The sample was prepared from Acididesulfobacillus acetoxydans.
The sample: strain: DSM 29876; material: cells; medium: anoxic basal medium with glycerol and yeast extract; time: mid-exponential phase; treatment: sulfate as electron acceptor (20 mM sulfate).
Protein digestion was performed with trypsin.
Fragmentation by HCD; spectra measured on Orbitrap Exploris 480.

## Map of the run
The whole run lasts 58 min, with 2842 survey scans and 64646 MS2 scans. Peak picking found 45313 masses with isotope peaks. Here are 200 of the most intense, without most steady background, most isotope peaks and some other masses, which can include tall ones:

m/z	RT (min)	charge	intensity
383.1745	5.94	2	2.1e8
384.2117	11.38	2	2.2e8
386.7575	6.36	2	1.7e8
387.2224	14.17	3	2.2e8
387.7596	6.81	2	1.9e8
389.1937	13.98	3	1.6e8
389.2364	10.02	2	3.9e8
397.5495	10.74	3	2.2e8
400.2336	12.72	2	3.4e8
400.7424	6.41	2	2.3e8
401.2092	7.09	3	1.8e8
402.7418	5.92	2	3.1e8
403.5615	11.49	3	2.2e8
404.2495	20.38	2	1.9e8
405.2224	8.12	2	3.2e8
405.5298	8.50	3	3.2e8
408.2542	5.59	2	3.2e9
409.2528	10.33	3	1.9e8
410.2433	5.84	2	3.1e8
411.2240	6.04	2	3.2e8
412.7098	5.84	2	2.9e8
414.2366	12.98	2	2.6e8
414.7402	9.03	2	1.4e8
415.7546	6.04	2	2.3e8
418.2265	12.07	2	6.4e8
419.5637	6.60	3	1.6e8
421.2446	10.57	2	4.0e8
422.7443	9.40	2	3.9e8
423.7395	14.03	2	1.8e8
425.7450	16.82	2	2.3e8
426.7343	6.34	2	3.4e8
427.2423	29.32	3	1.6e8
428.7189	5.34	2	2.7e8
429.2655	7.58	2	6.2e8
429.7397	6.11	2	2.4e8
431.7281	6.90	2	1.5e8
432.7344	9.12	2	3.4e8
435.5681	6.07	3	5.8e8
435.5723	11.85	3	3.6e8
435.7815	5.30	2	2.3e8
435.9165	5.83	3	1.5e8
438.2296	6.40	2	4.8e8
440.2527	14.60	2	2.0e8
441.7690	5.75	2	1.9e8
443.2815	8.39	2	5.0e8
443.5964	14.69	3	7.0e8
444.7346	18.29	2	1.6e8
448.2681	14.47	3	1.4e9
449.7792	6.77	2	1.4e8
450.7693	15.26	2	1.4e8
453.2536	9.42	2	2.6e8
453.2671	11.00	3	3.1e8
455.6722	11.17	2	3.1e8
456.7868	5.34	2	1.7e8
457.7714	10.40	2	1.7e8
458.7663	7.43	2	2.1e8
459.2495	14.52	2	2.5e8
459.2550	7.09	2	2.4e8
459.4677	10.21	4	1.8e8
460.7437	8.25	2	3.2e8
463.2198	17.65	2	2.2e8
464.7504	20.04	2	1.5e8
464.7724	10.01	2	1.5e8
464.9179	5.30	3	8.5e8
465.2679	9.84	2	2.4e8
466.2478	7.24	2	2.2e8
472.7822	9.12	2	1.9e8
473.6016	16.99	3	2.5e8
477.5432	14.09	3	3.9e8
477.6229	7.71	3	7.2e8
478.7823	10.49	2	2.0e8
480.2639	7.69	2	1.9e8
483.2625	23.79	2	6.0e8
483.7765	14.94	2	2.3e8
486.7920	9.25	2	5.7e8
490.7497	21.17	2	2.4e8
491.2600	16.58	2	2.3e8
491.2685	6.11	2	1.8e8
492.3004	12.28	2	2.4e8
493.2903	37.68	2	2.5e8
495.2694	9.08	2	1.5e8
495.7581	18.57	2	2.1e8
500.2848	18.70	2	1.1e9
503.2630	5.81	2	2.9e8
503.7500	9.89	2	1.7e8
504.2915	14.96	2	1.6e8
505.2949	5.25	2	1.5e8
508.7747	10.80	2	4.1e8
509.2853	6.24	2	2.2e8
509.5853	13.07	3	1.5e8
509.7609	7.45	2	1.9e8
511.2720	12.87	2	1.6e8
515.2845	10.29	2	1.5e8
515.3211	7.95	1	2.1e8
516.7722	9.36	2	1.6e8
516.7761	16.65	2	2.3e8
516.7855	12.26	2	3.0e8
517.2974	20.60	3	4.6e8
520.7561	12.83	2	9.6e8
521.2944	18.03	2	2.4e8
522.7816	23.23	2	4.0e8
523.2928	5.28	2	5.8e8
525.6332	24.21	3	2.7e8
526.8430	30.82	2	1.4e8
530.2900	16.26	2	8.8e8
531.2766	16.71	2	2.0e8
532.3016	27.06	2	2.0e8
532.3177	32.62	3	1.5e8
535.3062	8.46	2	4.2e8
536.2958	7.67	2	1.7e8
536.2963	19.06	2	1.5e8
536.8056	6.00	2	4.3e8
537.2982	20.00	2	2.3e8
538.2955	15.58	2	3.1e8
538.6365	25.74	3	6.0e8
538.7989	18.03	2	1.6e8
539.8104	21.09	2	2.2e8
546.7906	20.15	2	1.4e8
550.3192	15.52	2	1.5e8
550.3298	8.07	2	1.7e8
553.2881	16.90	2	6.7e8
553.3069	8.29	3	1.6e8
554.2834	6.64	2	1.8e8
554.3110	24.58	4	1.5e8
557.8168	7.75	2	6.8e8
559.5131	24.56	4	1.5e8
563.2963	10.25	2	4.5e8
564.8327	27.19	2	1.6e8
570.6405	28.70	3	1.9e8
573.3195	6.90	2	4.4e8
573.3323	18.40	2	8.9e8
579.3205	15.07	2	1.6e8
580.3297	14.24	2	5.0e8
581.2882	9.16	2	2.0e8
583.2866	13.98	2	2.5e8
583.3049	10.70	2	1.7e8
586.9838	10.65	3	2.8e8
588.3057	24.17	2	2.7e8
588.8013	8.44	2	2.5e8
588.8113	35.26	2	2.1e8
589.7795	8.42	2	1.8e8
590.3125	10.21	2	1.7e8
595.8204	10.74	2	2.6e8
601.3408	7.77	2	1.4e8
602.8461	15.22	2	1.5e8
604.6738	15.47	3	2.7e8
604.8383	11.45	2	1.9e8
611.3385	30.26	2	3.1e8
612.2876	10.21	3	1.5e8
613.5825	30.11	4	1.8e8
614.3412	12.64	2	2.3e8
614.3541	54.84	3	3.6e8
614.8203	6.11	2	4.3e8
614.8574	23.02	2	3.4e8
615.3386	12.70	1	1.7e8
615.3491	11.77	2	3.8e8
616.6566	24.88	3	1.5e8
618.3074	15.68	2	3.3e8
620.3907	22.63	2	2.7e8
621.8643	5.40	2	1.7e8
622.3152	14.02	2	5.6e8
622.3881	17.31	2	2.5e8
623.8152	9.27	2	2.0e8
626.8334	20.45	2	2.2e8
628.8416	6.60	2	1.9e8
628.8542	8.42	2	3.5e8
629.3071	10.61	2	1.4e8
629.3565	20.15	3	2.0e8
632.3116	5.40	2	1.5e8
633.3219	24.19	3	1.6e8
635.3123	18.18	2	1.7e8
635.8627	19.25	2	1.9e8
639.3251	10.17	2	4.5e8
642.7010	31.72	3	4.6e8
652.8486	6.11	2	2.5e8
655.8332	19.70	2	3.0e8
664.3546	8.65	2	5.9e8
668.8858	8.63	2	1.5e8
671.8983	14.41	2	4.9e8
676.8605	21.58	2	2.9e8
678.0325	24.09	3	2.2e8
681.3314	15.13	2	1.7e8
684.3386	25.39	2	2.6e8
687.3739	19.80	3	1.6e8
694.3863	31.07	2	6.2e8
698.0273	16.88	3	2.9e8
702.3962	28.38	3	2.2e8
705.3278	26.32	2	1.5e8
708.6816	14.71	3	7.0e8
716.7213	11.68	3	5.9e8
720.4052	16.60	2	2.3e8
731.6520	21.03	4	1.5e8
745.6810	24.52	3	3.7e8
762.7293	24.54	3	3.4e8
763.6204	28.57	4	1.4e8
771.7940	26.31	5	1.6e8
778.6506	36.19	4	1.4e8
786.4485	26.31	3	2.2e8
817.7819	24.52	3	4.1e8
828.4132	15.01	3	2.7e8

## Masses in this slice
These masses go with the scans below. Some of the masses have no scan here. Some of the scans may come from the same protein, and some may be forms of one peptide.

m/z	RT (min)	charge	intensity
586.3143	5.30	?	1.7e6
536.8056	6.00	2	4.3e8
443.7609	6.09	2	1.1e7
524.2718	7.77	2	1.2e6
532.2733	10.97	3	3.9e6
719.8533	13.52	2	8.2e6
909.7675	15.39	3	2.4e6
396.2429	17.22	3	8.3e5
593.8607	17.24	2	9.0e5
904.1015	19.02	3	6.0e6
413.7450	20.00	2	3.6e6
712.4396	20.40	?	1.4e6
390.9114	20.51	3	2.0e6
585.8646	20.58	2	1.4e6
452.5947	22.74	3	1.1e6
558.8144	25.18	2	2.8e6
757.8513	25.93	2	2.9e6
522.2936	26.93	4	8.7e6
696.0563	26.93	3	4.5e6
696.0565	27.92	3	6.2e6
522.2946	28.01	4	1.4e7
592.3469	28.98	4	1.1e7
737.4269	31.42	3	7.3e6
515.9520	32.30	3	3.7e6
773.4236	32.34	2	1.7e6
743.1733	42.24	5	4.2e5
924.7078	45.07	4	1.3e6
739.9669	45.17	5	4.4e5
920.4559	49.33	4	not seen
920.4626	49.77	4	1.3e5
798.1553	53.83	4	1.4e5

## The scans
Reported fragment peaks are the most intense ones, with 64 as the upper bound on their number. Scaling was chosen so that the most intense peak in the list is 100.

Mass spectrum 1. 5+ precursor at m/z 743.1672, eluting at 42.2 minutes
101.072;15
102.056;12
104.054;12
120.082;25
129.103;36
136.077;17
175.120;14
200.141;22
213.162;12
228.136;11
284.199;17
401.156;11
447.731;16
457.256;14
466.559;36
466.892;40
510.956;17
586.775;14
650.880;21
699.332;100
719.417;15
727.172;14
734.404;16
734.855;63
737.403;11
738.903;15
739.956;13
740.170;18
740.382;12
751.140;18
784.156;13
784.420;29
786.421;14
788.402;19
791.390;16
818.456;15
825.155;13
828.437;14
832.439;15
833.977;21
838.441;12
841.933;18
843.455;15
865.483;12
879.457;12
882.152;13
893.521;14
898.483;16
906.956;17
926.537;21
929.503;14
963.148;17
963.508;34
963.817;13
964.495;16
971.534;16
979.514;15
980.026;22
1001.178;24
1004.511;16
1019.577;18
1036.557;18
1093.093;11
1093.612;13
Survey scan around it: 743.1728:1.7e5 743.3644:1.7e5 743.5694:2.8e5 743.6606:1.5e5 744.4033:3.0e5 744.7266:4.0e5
Candidate: QAM(+15.99)AYMLDEDTVKKLFETIAPQYDGRQGGYTR (75%); or QAMAYM(+15.99)LDEDTVKKLFETIAPQYDGRQGGYTR (15%)
Same sequence; the site is what is uncertain.
From: Large ribosomal subunit protein bL17 (rplQ, A0A8S0W6V1)
Annotated peaks (best match): 101.07 [a1+], 102.06 [imm(E)], 104.05 [imm(M)], 120.08 [imm(F)], 136.08 [imm(Y)], 175.12 [y1+], 401.16 [b4-NH3+], 447.73 [y8++], 466.56 [y12+++], 466.89 [y12+++ isotope], 586.78 [y10++], 699.33 [y12++], 734.86 [y13++], 791.39 [y14++], 843.46 [y22+++], 963.15 [y25+++]

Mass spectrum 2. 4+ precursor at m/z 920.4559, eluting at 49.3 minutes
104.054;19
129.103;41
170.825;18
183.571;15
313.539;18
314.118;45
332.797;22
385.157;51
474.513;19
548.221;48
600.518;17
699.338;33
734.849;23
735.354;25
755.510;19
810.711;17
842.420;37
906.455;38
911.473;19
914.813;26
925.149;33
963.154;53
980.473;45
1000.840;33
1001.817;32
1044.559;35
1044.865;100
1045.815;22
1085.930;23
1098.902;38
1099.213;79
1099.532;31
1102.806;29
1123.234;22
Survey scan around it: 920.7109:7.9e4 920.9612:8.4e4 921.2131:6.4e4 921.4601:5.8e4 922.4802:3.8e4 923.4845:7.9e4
Candidate: (-17.03)-QAMAYMLDEDTVKKLFETIAPQYDGRQGGYTR (90%)
From: Large ribosomal subunit protein bL17 (rplQ, A0A8S0W6V1)
Annotated peaks: 104.05 [imm(M)], 314.12 [b3+], 385.16 [b4+], 548.22 [b5+], 699.34 [y12++], 734.85 [y13++], 735.35 [y13++ isotope], 906.46 [y16++], 963.15 [y25+++], 1000.84 [y26+++], 1098.90 [y28+++]

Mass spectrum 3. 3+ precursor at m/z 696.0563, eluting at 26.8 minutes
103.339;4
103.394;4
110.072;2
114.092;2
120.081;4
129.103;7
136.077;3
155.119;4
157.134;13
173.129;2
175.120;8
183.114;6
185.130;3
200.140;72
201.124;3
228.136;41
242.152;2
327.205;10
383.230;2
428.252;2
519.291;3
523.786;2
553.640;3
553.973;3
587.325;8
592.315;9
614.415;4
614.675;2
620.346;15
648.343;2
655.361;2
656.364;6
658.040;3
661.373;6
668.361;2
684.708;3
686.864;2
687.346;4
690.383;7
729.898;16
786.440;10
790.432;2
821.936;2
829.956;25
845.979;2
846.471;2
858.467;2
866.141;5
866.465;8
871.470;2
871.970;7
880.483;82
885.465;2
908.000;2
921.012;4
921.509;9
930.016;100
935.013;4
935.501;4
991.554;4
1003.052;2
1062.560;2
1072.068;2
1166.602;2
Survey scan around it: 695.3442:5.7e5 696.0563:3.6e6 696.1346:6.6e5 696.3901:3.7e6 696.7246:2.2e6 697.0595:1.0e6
Candidate: NIVTSLFKHERIETTAAR (99%)
From: Large ribosomal subunit protein bL17 (rplQ, A0A8S0W6V1)
Annotated peaks: 110.07 [imm(H)], 120.08 [imm(F)], 173.13 [VT-CO internal], 175.12 [y1+], 183.11 [VT-H2O internal], 200.14 [a2+], 201.12 [VT internal], 228.14 [b2+], 327.21 [b3+], 428.25 [b4+], 519.29 [y5+], 523.79 [y9++], 587.33 [y15+++], 592.32 [y10++], 620.35 [y16+++], 656.36 [y11++], 658.04 [y17+++], 690.38 [p-NH3+++], 729.90 [y12++], 786.44 [y13++], 829.96 [y14++], 871.47 [y15-H2O++], 871.97 [y15-NH3++], 880.48 [y15++], 921.01 [b16++], 921.51 [y16-NH3++], 930.02 [y16++], 1166.60 [y10-NH3+]

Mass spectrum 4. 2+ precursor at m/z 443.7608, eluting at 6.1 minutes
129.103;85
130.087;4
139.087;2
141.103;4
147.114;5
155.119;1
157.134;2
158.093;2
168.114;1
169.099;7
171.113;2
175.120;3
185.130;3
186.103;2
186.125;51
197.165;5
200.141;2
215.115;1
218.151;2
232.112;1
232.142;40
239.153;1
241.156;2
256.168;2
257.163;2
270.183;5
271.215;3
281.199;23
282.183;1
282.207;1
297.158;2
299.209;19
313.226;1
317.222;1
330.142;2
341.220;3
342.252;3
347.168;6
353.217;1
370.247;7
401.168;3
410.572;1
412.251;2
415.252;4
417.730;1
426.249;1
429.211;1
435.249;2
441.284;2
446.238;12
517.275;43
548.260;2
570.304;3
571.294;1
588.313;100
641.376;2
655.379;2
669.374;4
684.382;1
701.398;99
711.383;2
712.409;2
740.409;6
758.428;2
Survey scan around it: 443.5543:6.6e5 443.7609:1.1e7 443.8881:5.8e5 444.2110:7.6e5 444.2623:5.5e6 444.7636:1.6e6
Candidate: GKLAAVDGR (99%)
From: Single-stranded DNA-binding protein (DEACI_0417, A0A8S0W6F2)
Annotated peaks: 157.13 [LA-CO internal], 158.09 [y1-NH3+], 168.11 [b2-H2O+], 169.10 [b2-NH3+], 171.11 [AV internal], 175.12 [y1+], 185.13 [LA internal], 186.13 [b2+], 215.12 [y2-NH3+], 232.14 [y2+], 256.17 [LAA internal], 271.22 [a3+], 281.20 [b3-H2O+], 282.18 [b3-NH3+], 299.21 [b3+], 313.23 [KLA internal], 330.14 [y3-NH3+], 342.25 [a4+], 347.17 [y3+], 353.22 [b4-NH3+], 370.25 [b4+], 415.25 [y8++], 429.21 [y4-NH3+], 435.25 [p-NH3++], 441.28 [b5+], 446.24 [y4+], 517.28 [y5+], 570.30 [y6-H2O+], 588.31 [y6+], 655.38 [b7+], 701.40 [y7+], 712.41 [b8+]

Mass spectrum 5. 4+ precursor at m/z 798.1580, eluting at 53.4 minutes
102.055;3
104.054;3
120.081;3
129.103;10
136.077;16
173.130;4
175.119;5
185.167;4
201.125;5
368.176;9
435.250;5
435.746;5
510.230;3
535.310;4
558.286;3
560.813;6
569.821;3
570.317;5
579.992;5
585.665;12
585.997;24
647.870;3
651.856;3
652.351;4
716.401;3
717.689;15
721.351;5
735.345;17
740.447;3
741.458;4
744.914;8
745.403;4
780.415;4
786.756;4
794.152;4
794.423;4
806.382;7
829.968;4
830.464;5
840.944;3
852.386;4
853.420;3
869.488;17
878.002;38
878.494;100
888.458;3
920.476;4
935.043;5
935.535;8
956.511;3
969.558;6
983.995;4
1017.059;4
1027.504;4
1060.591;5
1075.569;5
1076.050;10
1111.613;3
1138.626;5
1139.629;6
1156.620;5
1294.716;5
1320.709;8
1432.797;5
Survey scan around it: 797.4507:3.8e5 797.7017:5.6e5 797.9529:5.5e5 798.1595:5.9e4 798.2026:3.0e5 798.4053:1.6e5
Candidate: RQAMAYMLDEDTVKKLFETIAPQYDGR (90%)
From: Large ribosomal subunit protein bL17 (rplQ, A0A8S0W6V1)
Annotated peaks: 102.06 [imm(E)], 104.05 [imm(M)], 120.08 [imm(F)], 136.08 [imm(Y)], 175.12 [y1+], 368.18 [y6++], 510.23 [y4+], 558.29 [b5+], 721.35 [b6+], 735.35 [y6+], 806.38 [y7+], 852.39 [b7+]

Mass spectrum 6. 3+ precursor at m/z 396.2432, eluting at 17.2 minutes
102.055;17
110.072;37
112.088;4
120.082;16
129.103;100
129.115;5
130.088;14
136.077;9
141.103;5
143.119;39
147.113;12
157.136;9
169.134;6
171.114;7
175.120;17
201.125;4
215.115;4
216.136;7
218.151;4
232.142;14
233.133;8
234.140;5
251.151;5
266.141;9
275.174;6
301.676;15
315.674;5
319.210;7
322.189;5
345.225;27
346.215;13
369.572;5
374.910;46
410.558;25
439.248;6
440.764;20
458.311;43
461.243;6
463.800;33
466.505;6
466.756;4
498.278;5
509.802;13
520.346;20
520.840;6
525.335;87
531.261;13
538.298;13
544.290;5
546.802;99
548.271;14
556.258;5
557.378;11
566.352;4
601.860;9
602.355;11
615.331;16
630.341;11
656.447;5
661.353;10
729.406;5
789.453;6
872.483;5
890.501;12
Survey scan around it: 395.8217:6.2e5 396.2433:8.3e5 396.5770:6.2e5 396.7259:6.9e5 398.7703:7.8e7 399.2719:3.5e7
Candidate: M(+15.99)LNRVVLIGR (99%)
From: Single-stranded DNA-binding protein (DEACI_0417, A0A8S0W6F2)
Annotated peaks: 112.09 [imm(R-NH3)], 129.12 [imm(R)], 175.12 [y1+], 215.12 [y2-NH3+], 232.14 [y2+], 233.13 [a2+], 266.14 [b4++], 315.67 [b5++], 345.23 [y3+], 374.91 [p-CH4SO+++], 458.31 [y4+], 463.80 [y8++], 520.35 [y9++], 557.38 [y5+], 630.34 [b5+], 656.45 [y6+], 729.41 [b6+]
Another precursor seems to contribute: ISKEDAEALKTKLSDAGAK, charge 5, m/z 395.82; its peaks: 147.11 [y1+], 201.13 [b2+], 218.15 [y2+], 275.17 [y3+], 548.27 [y6+], 661.35 [y7+], 789.45 [y8+], 890.50 [y9+]

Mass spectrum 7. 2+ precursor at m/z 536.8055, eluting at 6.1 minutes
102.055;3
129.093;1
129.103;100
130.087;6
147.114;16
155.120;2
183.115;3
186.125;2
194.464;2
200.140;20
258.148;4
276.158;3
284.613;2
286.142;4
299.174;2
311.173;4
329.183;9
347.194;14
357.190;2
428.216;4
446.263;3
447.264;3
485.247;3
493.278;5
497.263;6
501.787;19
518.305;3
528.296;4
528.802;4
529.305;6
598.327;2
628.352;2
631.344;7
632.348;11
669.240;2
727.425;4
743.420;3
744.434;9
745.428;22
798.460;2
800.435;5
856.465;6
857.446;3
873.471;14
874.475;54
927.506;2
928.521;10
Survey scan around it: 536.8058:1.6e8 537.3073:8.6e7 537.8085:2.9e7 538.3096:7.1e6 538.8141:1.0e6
Candidate: AKELNAVAEK (99%)
From: Large ribosomal subunit protein bL17 (rplQ, A0A8S0W6V1)
Annotated peaks: 102.06 [imm(E)], 129.10 [y1-H2O+], 130.09 [y1-NH3+], 147.11 [y1+], 183.12 [b2-NH3+], 200.14 [b2+], 258.15 [y2-H2O+], 276.16 [y2+], 299.17 [LNA internal], 311.17 [b3-H2O+], 329.18 [b3+], 347.19 [y3+], 428.22 [ELNA internal], 446.26 [y4+], 528.30 [p-NH3++], 528.80 [p-NH3++ isotope], 631.34 [y6+], 744.43 [y7+], 873.47 [y8+]

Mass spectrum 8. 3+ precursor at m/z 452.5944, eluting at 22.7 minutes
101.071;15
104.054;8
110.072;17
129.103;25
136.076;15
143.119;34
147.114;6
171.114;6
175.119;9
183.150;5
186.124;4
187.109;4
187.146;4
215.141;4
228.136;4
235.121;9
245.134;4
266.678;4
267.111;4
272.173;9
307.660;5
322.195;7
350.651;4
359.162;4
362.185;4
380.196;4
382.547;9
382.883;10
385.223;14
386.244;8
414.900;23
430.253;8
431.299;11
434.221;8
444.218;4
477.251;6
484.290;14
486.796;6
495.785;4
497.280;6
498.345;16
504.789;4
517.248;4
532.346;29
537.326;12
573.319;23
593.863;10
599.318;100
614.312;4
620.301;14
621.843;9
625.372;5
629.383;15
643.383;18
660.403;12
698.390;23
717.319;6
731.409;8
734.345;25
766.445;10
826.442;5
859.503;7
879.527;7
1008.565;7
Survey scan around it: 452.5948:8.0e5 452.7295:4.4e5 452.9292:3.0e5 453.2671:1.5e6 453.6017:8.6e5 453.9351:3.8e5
Candidate: IPHEIHMILPR (99%)
From: LysM domain protein (DEACI_1543, A0A8S0X5F8)
Annotated peaks: 104.05 [imm(M)], 110.07 [imm(H)], 175.12 [y1+], 183.15 [a2+], 272.17 [y2+], 362.19 [HEI-H2O internal], 380.20 [HEI internal], 382.55 [y9+++], 382.88 [y9+++ isotope], 414.90 [y10+++], 477.25 [b4+], 495.79 [y8-H2O++], 498.35 [y4+], 504.79 [y8++], 573.32 [y9++], 614.31 [PHEIH internal], 621.84 [y10++], 629.38 [y5+], 766.45 [y6+], 879.53 [y7+], 1008.57 [y8+]
Another precursor seems to contribute: RIDVDVQTGKVK, charge 3, m/z 453.27; its peaks: 147.11 [y1+], 385.22 [b3+], 431.30 [y4+], 484.29 [b4+], 532.35 [y5+], 599.32 [b5+], 660.40 [y6+], 698.39 [b6+], 826.44 [b7+]

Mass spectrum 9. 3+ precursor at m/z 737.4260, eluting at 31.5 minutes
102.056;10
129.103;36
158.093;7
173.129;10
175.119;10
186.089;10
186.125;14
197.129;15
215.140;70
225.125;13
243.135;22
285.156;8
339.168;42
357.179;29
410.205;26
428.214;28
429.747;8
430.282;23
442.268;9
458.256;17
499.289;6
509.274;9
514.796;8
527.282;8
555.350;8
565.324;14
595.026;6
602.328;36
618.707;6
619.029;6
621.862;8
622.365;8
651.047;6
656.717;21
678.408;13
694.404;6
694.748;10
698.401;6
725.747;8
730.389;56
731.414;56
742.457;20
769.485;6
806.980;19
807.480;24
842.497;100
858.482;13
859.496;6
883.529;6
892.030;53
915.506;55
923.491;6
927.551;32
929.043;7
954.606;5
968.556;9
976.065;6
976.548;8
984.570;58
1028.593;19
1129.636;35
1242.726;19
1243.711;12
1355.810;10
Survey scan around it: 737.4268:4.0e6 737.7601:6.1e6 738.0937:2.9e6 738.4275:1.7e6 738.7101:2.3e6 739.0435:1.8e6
Candidate: ELNAVAEKLITLGKQGDLAAR (99%)
From: Large ribosomal subunit protein bL17 (rplQ, A0A8S0W6V1)
Annotated peaks: 102.06 [a1+], 158.09 [y1-NH3+], 175.12 [y1+], 186.09 [NA internal], 186.13 [GK internal], 215.14 [a2+], 225.13 [b2-H2O+], 243.14 [b2+], 285.16 [NAV internal], 339.17 [b3-H2O+], 357.18 [b3+], 410.21 [b4-H2O+], 428.21 [b4+], 429.75 [y8++], 430.28 [y4+], 442.27 [AEKL internal], 458.26 [y9++], 499.29 [a5+], 509.27 [b5-H2O+], 514.80 [y10++], 527.28 [b5+], 565.32 [y11++], 602.33 [y6+], 621.86 [y12++], 622.37 [y12++ isotope], 656.72 [y19+++], 678.41 [y13++], 730.39 [y7+], 731.41 [p-H2O+++], 742.46 [y14++], 806.98 [y15++], 807.48 [y15++ isotope], 842.50 [y16++], 858.48 [y8+], 883.53 [y17-NH3++], 892.03 [y17++], 915.51 [y9+], 927.55 [y18++], 968.56 [b9+], 976.07 [y19-NH3++], 984.57 [y19++], 1028.59 [y10+], 1129.64 [y11+], 1242.73 [y12+], 1355.81 [y13+]

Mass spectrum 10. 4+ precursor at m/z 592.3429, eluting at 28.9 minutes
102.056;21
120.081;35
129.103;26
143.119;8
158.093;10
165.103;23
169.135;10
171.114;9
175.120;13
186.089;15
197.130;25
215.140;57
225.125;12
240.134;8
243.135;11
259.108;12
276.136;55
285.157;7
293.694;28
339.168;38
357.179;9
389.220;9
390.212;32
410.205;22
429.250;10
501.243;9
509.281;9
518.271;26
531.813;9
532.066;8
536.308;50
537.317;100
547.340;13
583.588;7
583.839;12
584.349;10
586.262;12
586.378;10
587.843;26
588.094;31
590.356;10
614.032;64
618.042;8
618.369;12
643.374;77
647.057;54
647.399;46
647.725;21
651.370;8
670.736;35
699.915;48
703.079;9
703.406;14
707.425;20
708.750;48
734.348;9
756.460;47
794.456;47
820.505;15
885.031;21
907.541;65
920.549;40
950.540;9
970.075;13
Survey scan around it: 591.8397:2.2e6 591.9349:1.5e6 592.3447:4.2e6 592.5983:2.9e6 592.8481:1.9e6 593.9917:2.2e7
Relative to scan 9, this peptide measures about 156.09 Da heavier. The peaks in common include that scan's b2+, b3+ and y1+. Shifted by that mass, divided by the ion's charge: scan 9's y4+ to 586.38 (y5+ here), y9++ to 536.31 (y10++ here), y11++ to 643.37 (y12++ here), y12++ to 699.92 (y13++ here), y13++ to 756.46 (y14++ here).
Candidate: ELNAVAEKLITLGKQGDLAARR (90%)
From: Large ribosomal subunit protein bL17 (rplQ, A0A8S0W6V1)
Annotated peaks: 102.06 [a1+], 143.12 [AV-CO internal], 158.09 [y1-NH3+], 171.11 [AV internal], 175.12 [y1+], 186.09 [NA internal], 215.14 [a2+], 225.13 [b2-H2O+], 243.14 [b2+], 285.16 [NAV internal], 293.69 [y5++], 339.17 [b3-H2O+], 357.18 [b3+], 410.21 [b4-H2O+], 429.25 [y12+++], 531.81 [y20++++], 532.07 [y20++++ isotope], 536.31 [y10++], 547.34 [y15+++], 583.84 [y11-H2O++], 586.38 [y5+], 587.84 [p-H2O++++], 588.09 [p-NH3++++], 590.36 [y16+++], 614.03 [y17+++], 643.37 [y12++], 647.06 [y18+++], 670.74 [y19+++], 699.92 [y13++], 708.75 [y20+++], 756.46 [y14++], 820.51 [y15++], 885.03 [y16++], 920.55 [y17++], 950.54 [b9-H2O+], 970.08 [y18++]
Another precursor seems to contribute: FQLSGIPPAPR, charge 2, m/z 591.84; its peaks: 276.14 [b2+], 389.22 [b3+], 537.32 [y5+], 707.43 [y7+], 794.46 [y8+], 907.54 [y9+]

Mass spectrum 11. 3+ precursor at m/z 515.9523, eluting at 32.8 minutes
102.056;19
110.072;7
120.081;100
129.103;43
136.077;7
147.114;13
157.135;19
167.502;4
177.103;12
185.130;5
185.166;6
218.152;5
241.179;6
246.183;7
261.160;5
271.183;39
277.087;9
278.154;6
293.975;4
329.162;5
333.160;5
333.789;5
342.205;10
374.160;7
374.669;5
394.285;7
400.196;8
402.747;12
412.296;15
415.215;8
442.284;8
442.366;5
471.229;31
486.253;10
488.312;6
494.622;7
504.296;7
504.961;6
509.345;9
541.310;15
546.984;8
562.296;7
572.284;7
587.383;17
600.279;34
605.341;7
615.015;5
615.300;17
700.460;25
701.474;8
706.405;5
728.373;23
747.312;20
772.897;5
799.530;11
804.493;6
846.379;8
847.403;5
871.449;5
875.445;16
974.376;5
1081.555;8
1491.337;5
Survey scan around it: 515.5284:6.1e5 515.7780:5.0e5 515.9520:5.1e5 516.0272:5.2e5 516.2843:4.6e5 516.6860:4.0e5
Candidate: RGDAAEM(+15.99)VLVELVK (99%)
From: Large ribosomal subunit protein bL17 (rplQ, A0A8S0W6V1)
Annotated peaks: 102.06 [imm(E)], 129.10 [y1-H2O+], 147.11 [y1+], 246.18 [y2+], 329.16 [b3+], 342.21 [LVE internal], 374.16 [b7++], 400.20 [b4+], 471.23 [b5+], 488.31 [y4+], 494.62 [p-CH4SO+++], 572.28 [a6+], 587.38 [y5+], 600.28 [b6+], 700.46 [y6+], 747.31 [b7+], 799.53 [y7+], 846.38 [b8+]
Another precursor seems to contribute: ALKVPLNEDGFFLEAHMK, charge 4, m/z 515.53; its peaks: 185.13 [b2+], 278.15 [y2+], 412.30 [b4+], 415.22 [y3+], 486.25 [y4+], 509.35 [b5+], 615.30 [y5+], 875.45 [y7+]

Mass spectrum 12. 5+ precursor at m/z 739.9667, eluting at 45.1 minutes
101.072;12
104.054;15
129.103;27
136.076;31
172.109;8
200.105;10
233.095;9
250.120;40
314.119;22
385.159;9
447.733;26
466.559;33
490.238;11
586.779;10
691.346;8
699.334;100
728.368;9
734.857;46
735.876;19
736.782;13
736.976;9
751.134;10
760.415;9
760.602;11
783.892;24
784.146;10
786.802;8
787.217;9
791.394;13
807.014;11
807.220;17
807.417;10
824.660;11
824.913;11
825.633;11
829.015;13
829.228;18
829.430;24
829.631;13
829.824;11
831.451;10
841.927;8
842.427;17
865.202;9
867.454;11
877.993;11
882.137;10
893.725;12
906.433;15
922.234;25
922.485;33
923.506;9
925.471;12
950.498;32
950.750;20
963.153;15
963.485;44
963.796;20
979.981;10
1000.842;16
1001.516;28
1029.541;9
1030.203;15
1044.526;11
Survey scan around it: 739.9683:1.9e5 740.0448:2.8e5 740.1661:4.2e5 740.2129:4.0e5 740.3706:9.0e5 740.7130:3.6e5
Compared with scan 2, this peptide measures about 17.00 Da heavier. Recurring here: that scan's y12++, y13++, y25+++ and y26+++.
Candidate: QAMAYMLDEDTVKKLFETIAPQYDGRQGGYTR (90%)
From: Large ribosomal subunit protein bL17 (rplQ, A0A8S0W6V1)
Annotated peaks: 101.07 [a1+], 104.05 [imm(M)], 136.08 [imm(Y)], 172.11 [a2+], 200.11 [b2+], 314.12 [b3-NH3+], 385.16 [b4-NH3+], 447.73 [y8++], 466.56 [y12+++], 490.24 [y13+++], 586.78 [y10++], 691.35 [y18+++], 699.33 [y12++], 734.86 [y13++], 791.39 [y14++], 841.93 [y15++], 906.43 [y16++], 963.15 [y25+++], 963.49 [y25+++ isotope], 979.98 [y17++], 1000.84 [y26+++], 1044.53 [y27+++]

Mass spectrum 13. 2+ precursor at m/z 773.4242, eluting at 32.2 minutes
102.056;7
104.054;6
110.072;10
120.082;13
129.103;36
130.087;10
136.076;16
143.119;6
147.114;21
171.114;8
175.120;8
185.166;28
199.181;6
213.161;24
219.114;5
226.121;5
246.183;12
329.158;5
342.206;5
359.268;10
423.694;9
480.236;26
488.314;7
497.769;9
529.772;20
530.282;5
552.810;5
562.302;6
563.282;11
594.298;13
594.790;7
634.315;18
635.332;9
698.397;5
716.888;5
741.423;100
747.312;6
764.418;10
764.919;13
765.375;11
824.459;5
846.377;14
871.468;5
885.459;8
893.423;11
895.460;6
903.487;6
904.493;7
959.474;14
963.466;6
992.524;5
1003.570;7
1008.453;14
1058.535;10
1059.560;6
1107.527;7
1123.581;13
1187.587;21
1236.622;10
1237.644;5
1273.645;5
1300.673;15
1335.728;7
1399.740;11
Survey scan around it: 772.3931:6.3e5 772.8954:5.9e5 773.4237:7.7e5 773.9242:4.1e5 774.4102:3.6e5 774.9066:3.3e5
Same neutral mass as scan 11, at another charge. Shared peaks include that scan's b3+, b7+, b8+, y1+, y2+ and y4+.
Candidate: RGDAAEM(+15.99)VLVELVK (99%)
From: Large ribosomal subunit protein bL17 (rplQ, A0A8S0W6V1)
Annotated peaks: 102.06 [imm(E)], 104.05 [imm(M)], 129.10 [y1-H2O+], 130.09 [y1-NH3+], 147.11 [y1+], 246.18 [y2+], 329.16 [b3+], 342.21 [LVE internal], 359.27 [y3+], 423.69 [b8++], 480.24 [b9++], 488.31 [y4+], 529.77 [b10++], 594.30 [b11++], 741.42 [p-CH4SO++], 747.31 [b7+], 764.42 [p-H2O++], 764.92 [p-NH3++], 846.38 [b8+], 959.47 [b9+], 1058.54 [b10+], 1123.58 [b11-CH4SO+], 1187.59 [b11+], 1300.67 [b12+], 1335.73 [b13-CH4SO+], 1399.74 [b13+]

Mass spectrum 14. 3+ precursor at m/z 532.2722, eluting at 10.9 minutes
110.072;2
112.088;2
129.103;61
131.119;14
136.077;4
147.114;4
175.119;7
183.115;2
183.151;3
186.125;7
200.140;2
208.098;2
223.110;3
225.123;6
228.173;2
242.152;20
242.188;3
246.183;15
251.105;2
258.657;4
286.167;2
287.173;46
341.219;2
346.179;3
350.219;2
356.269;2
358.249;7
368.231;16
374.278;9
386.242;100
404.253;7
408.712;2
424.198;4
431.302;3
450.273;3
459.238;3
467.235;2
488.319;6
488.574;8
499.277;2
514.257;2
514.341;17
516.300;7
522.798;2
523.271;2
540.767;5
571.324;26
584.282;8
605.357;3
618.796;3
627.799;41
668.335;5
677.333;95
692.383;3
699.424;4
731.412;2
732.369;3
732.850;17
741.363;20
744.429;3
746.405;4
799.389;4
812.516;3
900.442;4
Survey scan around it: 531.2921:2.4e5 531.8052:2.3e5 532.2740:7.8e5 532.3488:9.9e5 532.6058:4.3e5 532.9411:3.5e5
Candidate: IQVSSYTGQDGQRR (99%)
From: Single-stranded DNA-binding protein (DEACI_0417, A0A8S0W6F2)
Annotated peaks: 112.09 [imm(R-NH3)], 136.08 [imm(Y)], 175.12 [y1+], 225.12 [b2-NH3+], 242.15 [b2+], 258.66 [y4++], 341.22 [b3+], 408.71 [y7++], 459.24 [y8++], 499.28 [y4-NH3+], 516.30 [y4+], 540.77 [y9++], 584.28 [y10++], 618.80 [y11-H2O++], 627.80 [y11++], 668.34 [y12-H2O++], 677.33 [y12++], 732.37 [y13-H2O++], 732.85 [y13-NH3++], 741.36 [y13++], 799.39 [y7-NH3+], 900.44 [y8-NH3+]

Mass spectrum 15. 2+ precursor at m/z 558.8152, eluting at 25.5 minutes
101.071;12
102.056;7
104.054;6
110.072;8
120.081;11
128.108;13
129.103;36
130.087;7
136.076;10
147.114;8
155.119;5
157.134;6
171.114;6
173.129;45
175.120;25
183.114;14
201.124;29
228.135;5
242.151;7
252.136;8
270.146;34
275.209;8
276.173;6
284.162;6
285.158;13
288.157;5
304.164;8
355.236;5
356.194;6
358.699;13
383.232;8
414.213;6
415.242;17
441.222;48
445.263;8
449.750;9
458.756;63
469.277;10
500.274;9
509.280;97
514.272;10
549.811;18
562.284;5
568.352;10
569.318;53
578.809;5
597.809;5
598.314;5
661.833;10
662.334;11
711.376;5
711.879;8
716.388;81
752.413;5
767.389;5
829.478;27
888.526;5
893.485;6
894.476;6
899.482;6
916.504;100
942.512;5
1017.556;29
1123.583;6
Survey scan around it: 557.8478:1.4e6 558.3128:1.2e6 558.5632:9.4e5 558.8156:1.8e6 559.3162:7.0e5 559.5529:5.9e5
Candidate: VTSLFKHER (99%)
From: Large ribosomal subunit protein bL17 (rplQ, A0A8S0W6V1)
Annotated peaks: 102.06 [imm(E)], 110.07 [imm(H)], 120.08 [imm(F)], 173.13 [a2+], 175.12 [y1+], 183.11 [b2-H2O+], 201.12 [b2+], 270.15 [b3-H2O+], 276.17 [FK internal], 288.16 [b3+], 304.16 [y2+], 358.70 [y5++], 383.23 [b4-H2O+], 415.24 [y6++], 441.22 [y3+], 449.75 [y7-H2O++], 458.76 [y7++], 500.27 [y8-H2O++], 509.28 [y8++], 549.81 [p-H2O++], 569.32 [y4+], 716.39 [y5+], 829.48 [y6+], 899.48 [y7-NH3+], 916.50 [y7+], 942.51 [b8+], 1017.56 [y8+]

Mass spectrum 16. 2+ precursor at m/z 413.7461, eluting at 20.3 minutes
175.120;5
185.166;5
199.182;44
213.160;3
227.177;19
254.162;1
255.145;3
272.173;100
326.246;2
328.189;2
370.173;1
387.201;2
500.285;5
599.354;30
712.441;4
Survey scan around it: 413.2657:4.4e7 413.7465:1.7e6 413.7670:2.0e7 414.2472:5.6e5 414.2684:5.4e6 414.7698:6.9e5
Candidate: LLAAGEPR (35%)
From: ABC transporter (DEACI_0030, A0A8S0W1J8), if the peptide is right
Annotated peaks: 175.12 [y1+], 199.18 [a2+], 227.18 [b2+], 254.16 [y2-H2O+], 255.15 [y2-NH3+], 272.17 [y2+]
Another precursor seems to contribute: LIVIDPR, charge 2, m/z 413.27; its peaks: 326.25 [b3+], 387.20 [y3+], 500.29 [y4+], 599.35 [y5+]

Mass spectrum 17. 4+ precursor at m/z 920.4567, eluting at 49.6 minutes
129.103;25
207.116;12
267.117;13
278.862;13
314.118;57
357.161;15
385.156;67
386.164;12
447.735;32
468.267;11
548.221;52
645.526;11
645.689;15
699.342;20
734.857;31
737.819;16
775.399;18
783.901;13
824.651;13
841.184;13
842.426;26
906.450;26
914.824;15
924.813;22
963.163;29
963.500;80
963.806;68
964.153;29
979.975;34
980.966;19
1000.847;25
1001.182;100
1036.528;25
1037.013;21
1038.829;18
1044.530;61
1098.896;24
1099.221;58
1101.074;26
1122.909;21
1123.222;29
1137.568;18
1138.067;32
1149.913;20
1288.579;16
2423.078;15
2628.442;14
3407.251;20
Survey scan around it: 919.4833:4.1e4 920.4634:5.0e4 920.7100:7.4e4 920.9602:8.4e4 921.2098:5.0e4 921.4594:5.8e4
The same precursor as scan 2 and at about the same time. The peaks in common include scan 2's b4+, b5+, y12++, y13++, y16++, y25+++, y26+++ and y28+++.
Candidate: (-17.03)-QAMAYMLDEDTVKKLFETIAPQYDGRQGGYTR (90%)
From: Large ribosomal subunit protein bL17 (rplQ, A0A8S0W6V1)
Annotated peaks: 314.12 [b3+], 357.16 [a4+], 385.16 [b4+], 447.74 [y8++], 548.22 [b5+], 699.34 [y12++], 734.86 [y13++], 906.45 [y16++], 924.81 [y24+++], 963.16 [y25+++], 963.50 [y25+++ isotope], 979.98 [y17++], 1000.85 [y26+++], 1036.53 [y18++], 1044.53 [y27+++], 1098.90 [y28+++], 1099.22 [y28+++ isotope]

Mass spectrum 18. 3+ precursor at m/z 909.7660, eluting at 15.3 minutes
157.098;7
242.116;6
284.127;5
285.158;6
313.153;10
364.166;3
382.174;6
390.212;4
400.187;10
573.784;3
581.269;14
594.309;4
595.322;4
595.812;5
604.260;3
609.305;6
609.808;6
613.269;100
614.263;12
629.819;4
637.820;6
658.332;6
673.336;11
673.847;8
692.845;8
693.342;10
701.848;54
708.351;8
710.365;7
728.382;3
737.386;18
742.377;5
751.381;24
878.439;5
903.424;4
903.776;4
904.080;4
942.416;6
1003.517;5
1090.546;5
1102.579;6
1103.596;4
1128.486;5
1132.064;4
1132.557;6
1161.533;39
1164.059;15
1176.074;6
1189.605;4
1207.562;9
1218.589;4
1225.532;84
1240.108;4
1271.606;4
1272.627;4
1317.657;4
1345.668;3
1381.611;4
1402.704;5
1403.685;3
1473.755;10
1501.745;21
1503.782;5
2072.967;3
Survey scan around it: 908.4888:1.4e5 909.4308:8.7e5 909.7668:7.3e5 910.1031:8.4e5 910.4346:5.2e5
Candidate: SPGASPGRPAGGPGAGAGVPGESM(+15.99)GGGFGASR via the M+1 peak (99%)
From: LysM domain protein (DEACI_1543, A0A8S0X5F8)
Annotated peaks: 157.10 [a2+], 242.12 [b3+], 284.13 [PGE internal], 285.16 [a4+], 313.15 [b4+], 382.17 [b5-H2O+], 390.21 [y4+], 400.19 [b5+], 573.78 [b14++], 581.27 [y13-CH4SO++], 594.31 [y6+], 604.26 [y13-H2O++], 609.31 [b15++], 609.81 [b15++ isotope], 613.27 [y13++], 637.82 [b16++], 673.34 [b17++], 692.85 [b18-H2O++], 693.34 [b8-NH3+], 701.85 [b18++], 708.35 [y8+], 710.37 [b8+], 742.38 [b19-H2O++], 751.38 [b19++], 878.44 [b10+], 903.42 [p-H2O+++], 942.42 [y10+], 1128.49 [y12+], 1132.06 [y27-CH4SO++], 1132.56 [y27-CH4SO++ isotope], 1161.53 [y13-CH4SO+], 1164.06 [y27++], 1207.56 [y28++], 1225.53 [y13+], 1271.61 [y30++], 1345.67 [b17+], 1381.61 [y15+], 1402.70 [b18+], 1473.76 [a19+], 1501.75 [b19+]

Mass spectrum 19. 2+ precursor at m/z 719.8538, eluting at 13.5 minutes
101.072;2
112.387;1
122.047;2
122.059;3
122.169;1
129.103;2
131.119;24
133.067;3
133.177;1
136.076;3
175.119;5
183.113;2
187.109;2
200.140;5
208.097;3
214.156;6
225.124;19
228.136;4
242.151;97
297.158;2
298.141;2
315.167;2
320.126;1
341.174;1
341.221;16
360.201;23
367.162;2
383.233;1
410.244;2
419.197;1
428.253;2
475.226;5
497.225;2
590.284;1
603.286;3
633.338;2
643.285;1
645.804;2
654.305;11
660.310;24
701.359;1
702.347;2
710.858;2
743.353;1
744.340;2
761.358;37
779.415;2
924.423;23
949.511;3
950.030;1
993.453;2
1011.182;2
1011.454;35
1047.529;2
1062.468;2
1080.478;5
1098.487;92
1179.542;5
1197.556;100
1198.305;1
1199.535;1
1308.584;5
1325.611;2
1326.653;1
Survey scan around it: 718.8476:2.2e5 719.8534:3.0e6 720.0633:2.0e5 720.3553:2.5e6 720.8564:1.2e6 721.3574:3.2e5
Compared with scan 14, the neutral mass is about 156.10 Da lighter. Shared peaks include that scan's b2+, b3+ and y1+. Moved by the same mass: that scan's y4+ to 360.20 (y3+ here).
Candidate: IQVSSYTGQDGQR (99%)
From: Single-stranded DNA-binding protein (DEACI_0417, A0A8S0W6F2)
Annotated peaks: 101.07 [imm(Q)], 136.08 [imm(Y)], 175.12 [y1+], 187.11 [VS internal], 200.14 [QV-CO internal], 214.16 [a2+], 225.12 [b2-NH3+], 228.14 [QV internal], 242.15 [b2+], 297.16 [QVS-H2O internal], 315.17 [QVS internal], 341.22 [b3+], 360.20 [y3+], 410.24 [b4-H2O+], 428.25 [b4+], 475.23 [y4+], 497.23 [y9-H2O++], 603.29 [y5+], 643.29 [y6-NH3+], 654.31 [y12-H2O++], 660.31 [y6+], 743.35 [y7-H2O+], 761.36 [y7+], 924.42 [y8+], 1011.45 [y9+], 1080.48 [y10-H2O+], 1098.49 [y10+], 1179.54 [y11-H2O+], 1197.56 [y11+], 1308.58 [y12-NH3+], 1325.61 [y12+]

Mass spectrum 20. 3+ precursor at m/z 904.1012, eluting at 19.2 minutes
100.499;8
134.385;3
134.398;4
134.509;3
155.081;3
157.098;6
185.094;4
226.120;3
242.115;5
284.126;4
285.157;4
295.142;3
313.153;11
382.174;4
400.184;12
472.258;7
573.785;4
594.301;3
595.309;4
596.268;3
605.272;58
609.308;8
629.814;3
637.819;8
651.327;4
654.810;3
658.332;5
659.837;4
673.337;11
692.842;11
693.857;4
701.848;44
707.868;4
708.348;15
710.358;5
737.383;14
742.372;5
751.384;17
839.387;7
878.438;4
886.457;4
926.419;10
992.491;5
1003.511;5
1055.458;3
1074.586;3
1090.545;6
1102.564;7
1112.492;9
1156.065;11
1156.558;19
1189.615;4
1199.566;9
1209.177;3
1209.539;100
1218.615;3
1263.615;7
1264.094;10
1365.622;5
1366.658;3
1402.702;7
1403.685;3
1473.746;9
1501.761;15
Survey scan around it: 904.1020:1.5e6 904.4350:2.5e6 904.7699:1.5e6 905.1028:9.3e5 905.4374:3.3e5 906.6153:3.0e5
Candidate: SPGASPGRPAGGPGAGAGVPGESMGGGFGASR (99%)
From: LysM domain protein (DEACI_1543, A0A8S0X5F8)
Annotated peaks: 155.08 [PG internal], 157.10 [a2+], 185.09 [b2+], 226.12 [PGA internal], 242.12 [b3+], 284.13 [PGE internal], 285.16 [a4+], 295.14 [b4-H2O+], 313.15 [b4+], 382.17 [b5-H2O+], 400.18 [b5+], 573.79 [b14++], 594.30 [y6+], 596.27 [y13-H2O++], 605.27 [y13++], 609.31 [b15++], 637.82 [b16++], 651.33 [y7+], 654.81 [y14++], 673.34 [b17++], 692.84 [b18-H2O++], 701.85 [b18++], 708.35 [y8+], 710.36 [b8+], 742.37 [b19-H2O++], 751.38 [b19++], 839.39 [y9+], 878.44 [b10+], 926.42 [y10+], 992.49 [b12+], 1055.46 [y11+], 1112.49 [y12+], 1156.07 [y27++], 1156.56 [y27++ isotope], 1199.57 [y28++], 1209.54 [y13+], 1263.62 [y30++], 1365.62 [y15+], 1402.70 [b18+], 1501.76 [b19+]

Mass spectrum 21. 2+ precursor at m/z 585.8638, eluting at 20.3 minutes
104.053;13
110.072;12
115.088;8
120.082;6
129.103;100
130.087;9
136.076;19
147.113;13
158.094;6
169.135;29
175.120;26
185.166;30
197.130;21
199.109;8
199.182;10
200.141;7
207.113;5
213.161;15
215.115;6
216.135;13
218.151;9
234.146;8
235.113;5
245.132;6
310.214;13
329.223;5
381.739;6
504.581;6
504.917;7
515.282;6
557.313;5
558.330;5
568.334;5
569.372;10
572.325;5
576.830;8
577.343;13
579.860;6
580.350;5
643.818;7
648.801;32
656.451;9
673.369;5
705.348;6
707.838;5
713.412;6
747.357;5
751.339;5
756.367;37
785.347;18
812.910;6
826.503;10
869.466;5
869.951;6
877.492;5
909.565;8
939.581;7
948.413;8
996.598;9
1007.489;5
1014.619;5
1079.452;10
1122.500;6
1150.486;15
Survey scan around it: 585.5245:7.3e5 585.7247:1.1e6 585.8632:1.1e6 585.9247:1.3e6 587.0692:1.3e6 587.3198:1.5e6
Compared with scan 6, this peptide measures about 15.99 Da lighter. Shared peaks include that scan's y1+ and y6+. Moved by the same mass: scan 6's b6+ to 713.41.
Candidate: MLNRVVLIGR (99%)
From: Single-stranded DNA-binding protein (DEACI_0417, A0A8S0W6F2)
Annotated peaks: 104.05 [imm(M)], 158.09 [y1-NH3+], 175.12 [y1+], 215.12 [y2-NH3+], 245.13 [b2+], 515.28 [b4+], 577.34 [p-NH3++], 656.45 [y6+], 713.41 [b6+], 826.50 [b7+], 909.57 [y8-NH3+], 939.58 [b8+], 996.60 [b9+]

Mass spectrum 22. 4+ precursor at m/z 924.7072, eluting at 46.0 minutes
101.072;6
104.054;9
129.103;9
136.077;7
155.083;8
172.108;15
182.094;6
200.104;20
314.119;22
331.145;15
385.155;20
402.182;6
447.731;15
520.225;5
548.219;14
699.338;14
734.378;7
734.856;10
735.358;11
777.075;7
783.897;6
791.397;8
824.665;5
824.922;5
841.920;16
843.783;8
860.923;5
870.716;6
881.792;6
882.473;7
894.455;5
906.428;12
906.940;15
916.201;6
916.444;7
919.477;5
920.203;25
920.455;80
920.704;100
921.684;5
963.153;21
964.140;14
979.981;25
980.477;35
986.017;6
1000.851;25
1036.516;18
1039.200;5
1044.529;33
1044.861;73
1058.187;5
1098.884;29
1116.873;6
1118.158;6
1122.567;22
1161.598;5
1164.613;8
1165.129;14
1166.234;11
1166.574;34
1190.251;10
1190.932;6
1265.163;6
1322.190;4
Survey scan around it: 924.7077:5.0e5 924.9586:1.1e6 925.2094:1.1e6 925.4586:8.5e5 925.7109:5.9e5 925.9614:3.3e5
The same neutral mass as scan 12, in a different charge state. Recurring here: that scan's y13++, y14++, y15++, y16++, y17++, y25+++, y26+++ and y27+++.
Candidate: QAMAYMLDEDTVKKLFETIAPQYDGRQGGYTR (99%)
From: Large ribosomal subunit protein bL17 (rplQ, A0A8S0W6V1)
Annotated peaks: 101.07 [a1+], 104.05 [imm(M)], 136.08 [imm(Y)], 172.11 [a2+], 182.09 [b2-H2O+], 200.10 [b2+], 314.12 [b3-NH3+], 331.15 [b3+], 385.16 [b4-NH3+], 402.18 [b4+], 447.73 [y8++], 548.22 [b5-NH3+], 699.34 [y12++], 734.86 [y13++], 735.36 [y13++ isotope], 791.40 [y14++], 841.92 [y15++], 860.92 [b15-NH3++], 881.79 [y23+++], 894.46 [y8+], 906.43 [y16++], 920.20 [p-H2O++++], 920.46 [p-NH3++++], 920.70 [p-NH3++++ isotope], 963.15 [y25+++], 979.98 [y17++], 980.48 [y17++ isotope], 1000.85 [y26+++], 1036.52 [y18++], 1044.53 [y27+++], 1044.86 [y27+++ isotope], 1098.88 [y28+++], 1122.57 [y29+++], 1164.61 [y20++], 1166.23 [y30+++], 1166.57 [y30+++ isotope], 1322.19 [y23++]

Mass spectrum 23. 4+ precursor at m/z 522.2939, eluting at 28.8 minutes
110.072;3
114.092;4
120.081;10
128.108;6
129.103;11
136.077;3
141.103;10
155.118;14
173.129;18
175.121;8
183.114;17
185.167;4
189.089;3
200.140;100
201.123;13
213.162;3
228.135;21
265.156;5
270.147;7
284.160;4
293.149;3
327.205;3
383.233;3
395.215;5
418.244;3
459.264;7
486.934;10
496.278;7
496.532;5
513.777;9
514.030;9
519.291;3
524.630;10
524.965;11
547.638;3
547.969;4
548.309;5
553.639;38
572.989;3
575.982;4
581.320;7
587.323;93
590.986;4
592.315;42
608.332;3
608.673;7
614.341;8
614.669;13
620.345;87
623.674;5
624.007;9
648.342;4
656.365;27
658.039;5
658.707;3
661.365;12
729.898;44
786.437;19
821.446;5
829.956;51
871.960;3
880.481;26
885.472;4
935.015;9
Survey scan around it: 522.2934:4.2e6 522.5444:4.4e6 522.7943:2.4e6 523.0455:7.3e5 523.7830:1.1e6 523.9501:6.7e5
Same neutral mass as scan 3, in a different charge state, but 2 min later. Recurring here: that scan's y11++, y12++, y13++, y14++, y15++, y15+++, y16+++ and y17+++.
Candidate: NIVTSLFKHERIETTAAR (99%)
From: Large ribosomal subunit protein bL17 (rplQ, A0A8S0W6V1)
Annotated peaks: 110.07 [imm(H)], 120.08 [imm(F)], 173.13 [VT-CO internal], 175.12 [y1+], 183.11 [VT-H2O internal], 185.17 [IV-CO internal], 189.09 [TS internal], 200.14 [a2+], 201.12 [VT internal], 213.16 [IV internal], 228.14 [b2+], 327.21 [b3+], 395.22 [y10+++], 418.24 [y4+], 459.26 [y8++], 486.93 [y12+++], 519.29 [y5+], 524.63 [y13+++], 524.97 [y13+++ isotope], 553.64 [y14+++], 587.32 [y15+++], 592.32 [y10++], 614.34 [b16+++], 620.35 [y16+++], 648.34 [y6+], 656.37 [y11++], 658.04 [y17+++], 729.90 [y12++], 786.44 [y13++], 821.45 [y14-NH3++], 829.96 [y14++], 871.96 [y15-NH3++], 880.48 [y15++]

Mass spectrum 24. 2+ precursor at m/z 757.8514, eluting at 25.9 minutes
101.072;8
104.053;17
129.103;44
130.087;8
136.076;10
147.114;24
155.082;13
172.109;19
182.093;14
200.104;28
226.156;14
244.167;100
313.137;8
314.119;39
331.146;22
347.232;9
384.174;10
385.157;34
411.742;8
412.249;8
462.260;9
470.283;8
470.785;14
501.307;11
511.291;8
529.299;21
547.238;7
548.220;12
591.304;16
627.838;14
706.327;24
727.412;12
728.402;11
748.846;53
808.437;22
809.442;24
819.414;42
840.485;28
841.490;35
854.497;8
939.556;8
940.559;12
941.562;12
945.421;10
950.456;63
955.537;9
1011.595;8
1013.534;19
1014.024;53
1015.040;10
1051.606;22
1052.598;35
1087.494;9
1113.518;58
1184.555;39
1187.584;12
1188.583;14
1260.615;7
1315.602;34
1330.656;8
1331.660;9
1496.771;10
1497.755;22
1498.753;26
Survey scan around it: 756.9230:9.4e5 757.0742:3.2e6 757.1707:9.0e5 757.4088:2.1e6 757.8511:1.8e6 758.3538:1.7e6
Candidate: QAMAYMLDEDTVK (99%)
From: Large ribosomal subunit protein bL17 (rplQ, A0A8S0W6V1)
Annotated peaks: 101.07 [a1+], 104.05 [imm(M)], 129.10 [y1-H2O+], 130.09 [y1-NH3+], 136.08 [imm(Y)], 147.11 [y1+], 172.11 [a2+], 182.09 [b2-H2O+], 200.10 [b2+], 313.14 [b3-H2O+], 314.12 [b3-NH3+], 331.15 [b3+], 347.23 [y3+], 384.17 [b4-H2O+], 385.16 [b4-NH3+], 462.26 [y4+], 547.24 [b5-H2O+], 548.22 [b5-NH3+], 591.30 [y5+], 706.33 [y6+], 748.85 [p-H2O++], 819.41 [y7+], 950.46 [y8+], 1113.52 [y9+], 1184.56 [y10+], 1315.60 [y11+]

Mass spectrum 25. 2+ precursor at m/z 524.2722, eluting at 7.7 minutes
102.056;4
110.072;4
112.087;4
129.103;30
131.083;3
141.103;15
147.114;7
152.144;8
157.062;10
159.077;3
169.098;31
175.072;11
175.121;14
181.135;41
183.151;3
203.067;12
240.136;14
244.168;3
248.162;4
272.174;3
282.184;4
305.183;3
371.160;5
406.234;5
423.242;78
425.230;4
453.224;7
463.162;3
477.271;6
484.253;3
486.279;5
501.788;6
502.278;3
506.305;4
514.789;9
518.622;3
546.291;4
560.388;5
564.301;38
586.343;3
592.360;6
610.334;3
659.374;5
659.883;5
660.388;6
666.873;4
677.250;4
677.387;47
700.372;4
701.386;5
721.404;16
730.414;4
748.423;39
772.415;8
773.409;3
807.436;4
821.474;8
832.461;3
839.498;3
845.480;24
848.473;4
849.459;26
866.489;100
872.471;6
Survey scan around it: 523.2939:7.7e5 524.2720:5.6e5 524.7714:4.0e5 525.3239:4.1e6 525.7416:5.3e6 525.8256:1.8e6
Candidate: SDPAISATGTK (99%)
From: ABC transporter (DEACI_1386, A0A8S0W2V7)
Annotated peaks: 129.10 [y1-H2O+], 147.11 [y1+], 175.07 [a2+], 203.07 [b2+], 248.16 [y2+], 282.18 [PAI internal], 305.18 [y3+], 371.16 [b4+], 406.23 [y4+], 423.24 [y9++], 477.27 [y5+], 546.29 [y6-H2O+], 564.30 [y6+], 659.37 [y7-H2O+], 677.39 [y7+], 730.41 [y8-H2O+], 748.42 [y8+], 845.48 [y9+]

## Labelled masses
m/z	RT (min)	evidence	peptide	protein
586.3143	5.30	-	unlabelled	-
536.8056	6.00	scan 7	AKELNAVAEK	rplQ
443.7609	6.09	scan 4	GKLAAVDGR	Single-stranded DNA-binding protein (A0A8S0W6F2)
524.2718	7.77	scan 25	SDPAISATGTK	ABC transporter (A0A8S0W2V7)
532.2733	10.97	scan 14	IQVSSYTGQDGQRR	Single-stranded DNA-binding protein (A0A8S0W6F2)
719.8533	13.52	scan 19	IQVSSYTGQDGQR	Single-stranded DNA-binding protein (A0A8S0W6F2)
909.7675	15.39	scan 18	SPGASPGRPAGGPGAGAGVPGESM(+15.99)GGGFGASR via the M+1 peak	LysM domain protein (A0A8S0X5F8)
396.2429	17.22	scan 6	M(+15.99)LNRVVLIGR	Single-stranded DNA-binding protein (A0A8S0W6F2)
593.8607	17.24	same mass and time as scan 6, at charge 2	M(+15.99)LNRVVLIGR	Single-stranded DNA-binding protein (A0A8S0W6F2)
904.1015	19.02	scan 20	SPGASPGRPAGGPGAGAGVPGESMGGGFGASR	LysM domain protein (A0A8S0X5F8)
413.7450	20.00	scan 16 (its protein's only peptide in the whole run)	LLAAGEPR (only a guess)	ABC transporter (A0A8S0W1J8), if the peptide is right (rests on one peptide)
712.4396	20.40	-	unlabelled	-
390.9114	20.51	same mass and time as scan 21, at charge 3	MLNRVVLIGR	Single-stranded DNA-binding protein (A0A8S0W6F2)
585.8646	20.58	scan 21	MLNRVVLIGR	Single-stranded DNA-binding protein (A0A8S0W6F2)
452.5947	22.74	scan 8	IPHEIHMILPR	LysM domain protein (A0A8S0X5F8)
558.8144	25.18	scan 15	VTSLFKHER	rplQ
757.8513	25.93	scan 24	QAMAYMLDEDTVK	rplQ
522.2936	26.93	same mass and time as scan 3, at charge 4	NIVTSLFKHERIETTAAR	rplQ
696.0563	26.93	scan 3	NIVTSLFKHERIETTAAR	rplQ
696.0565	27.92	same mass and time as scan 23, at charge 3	NIVTSLFKHERIETTAAR	rplQ
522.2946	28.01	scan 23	NIVTSLFKHERIETTAAR	rplQ
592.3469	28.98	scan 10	ELNAVAEKLITLGKQGDLAARR	rplQ
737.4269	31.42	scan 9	ELNAVAEKLITLGKQGDLAAR	rplQ
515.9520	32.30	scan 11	RGDAAEM(+15.99)VLVELVK	rplQ
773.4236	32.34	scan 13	RGDAAEM(+15.99)VLVELVK	rplQ
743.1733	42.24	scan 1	QAM(+15.99)AYMLDEDTVKKLFETIAPQYDGRQGGYTR (site uncertain)	rplQ
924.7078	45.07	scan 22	QAMAYMLDEDTVKKLFETIAPQYDGRQGGYTR	rplQ
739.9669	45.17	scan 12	QAMAYMLDEDTVKKLFETIAPQYDGRQGGYTR	rplQ
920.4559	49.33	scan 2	(-17.03)-QAMAYMLDEDTVKKLFETIAPQYDGRQGGYTR	rplQ
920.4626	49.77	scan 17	(-17.03)-QAMAYMLDEDTVKKLFETIAPQYDGRQGGYTR	rplQ
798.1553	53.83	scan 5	RQAMAYMLDEDTVKKLFETIAPQYDGR	rplQ

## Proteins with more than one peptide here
- Scans 1, 2, 3, 5, 7, 9, 10, 11, 12, 13, 15, 17, 22, 23 and 24: 9 peptides of Large ribosomal subunit protein bL17 (rplQ, A0A8S0W6V1). These scans cover residues 19-92 and 100-113 of its 113 residues.
- Scans 4, 6, 14, 19 and 21: 4 peptides of Single-stranded DNA-binding protein (DEACI_0417, A0A8S0W6F2). These scans cover residues 1-10 and 68-90 of its 145 residues.
- Scans 8, 18 and 20: 2 peptides of LysM domain protein (DEACI_1543, A0A8S0X5F8). These scans cover residues 96-106 and 164-195 of its 217 residues.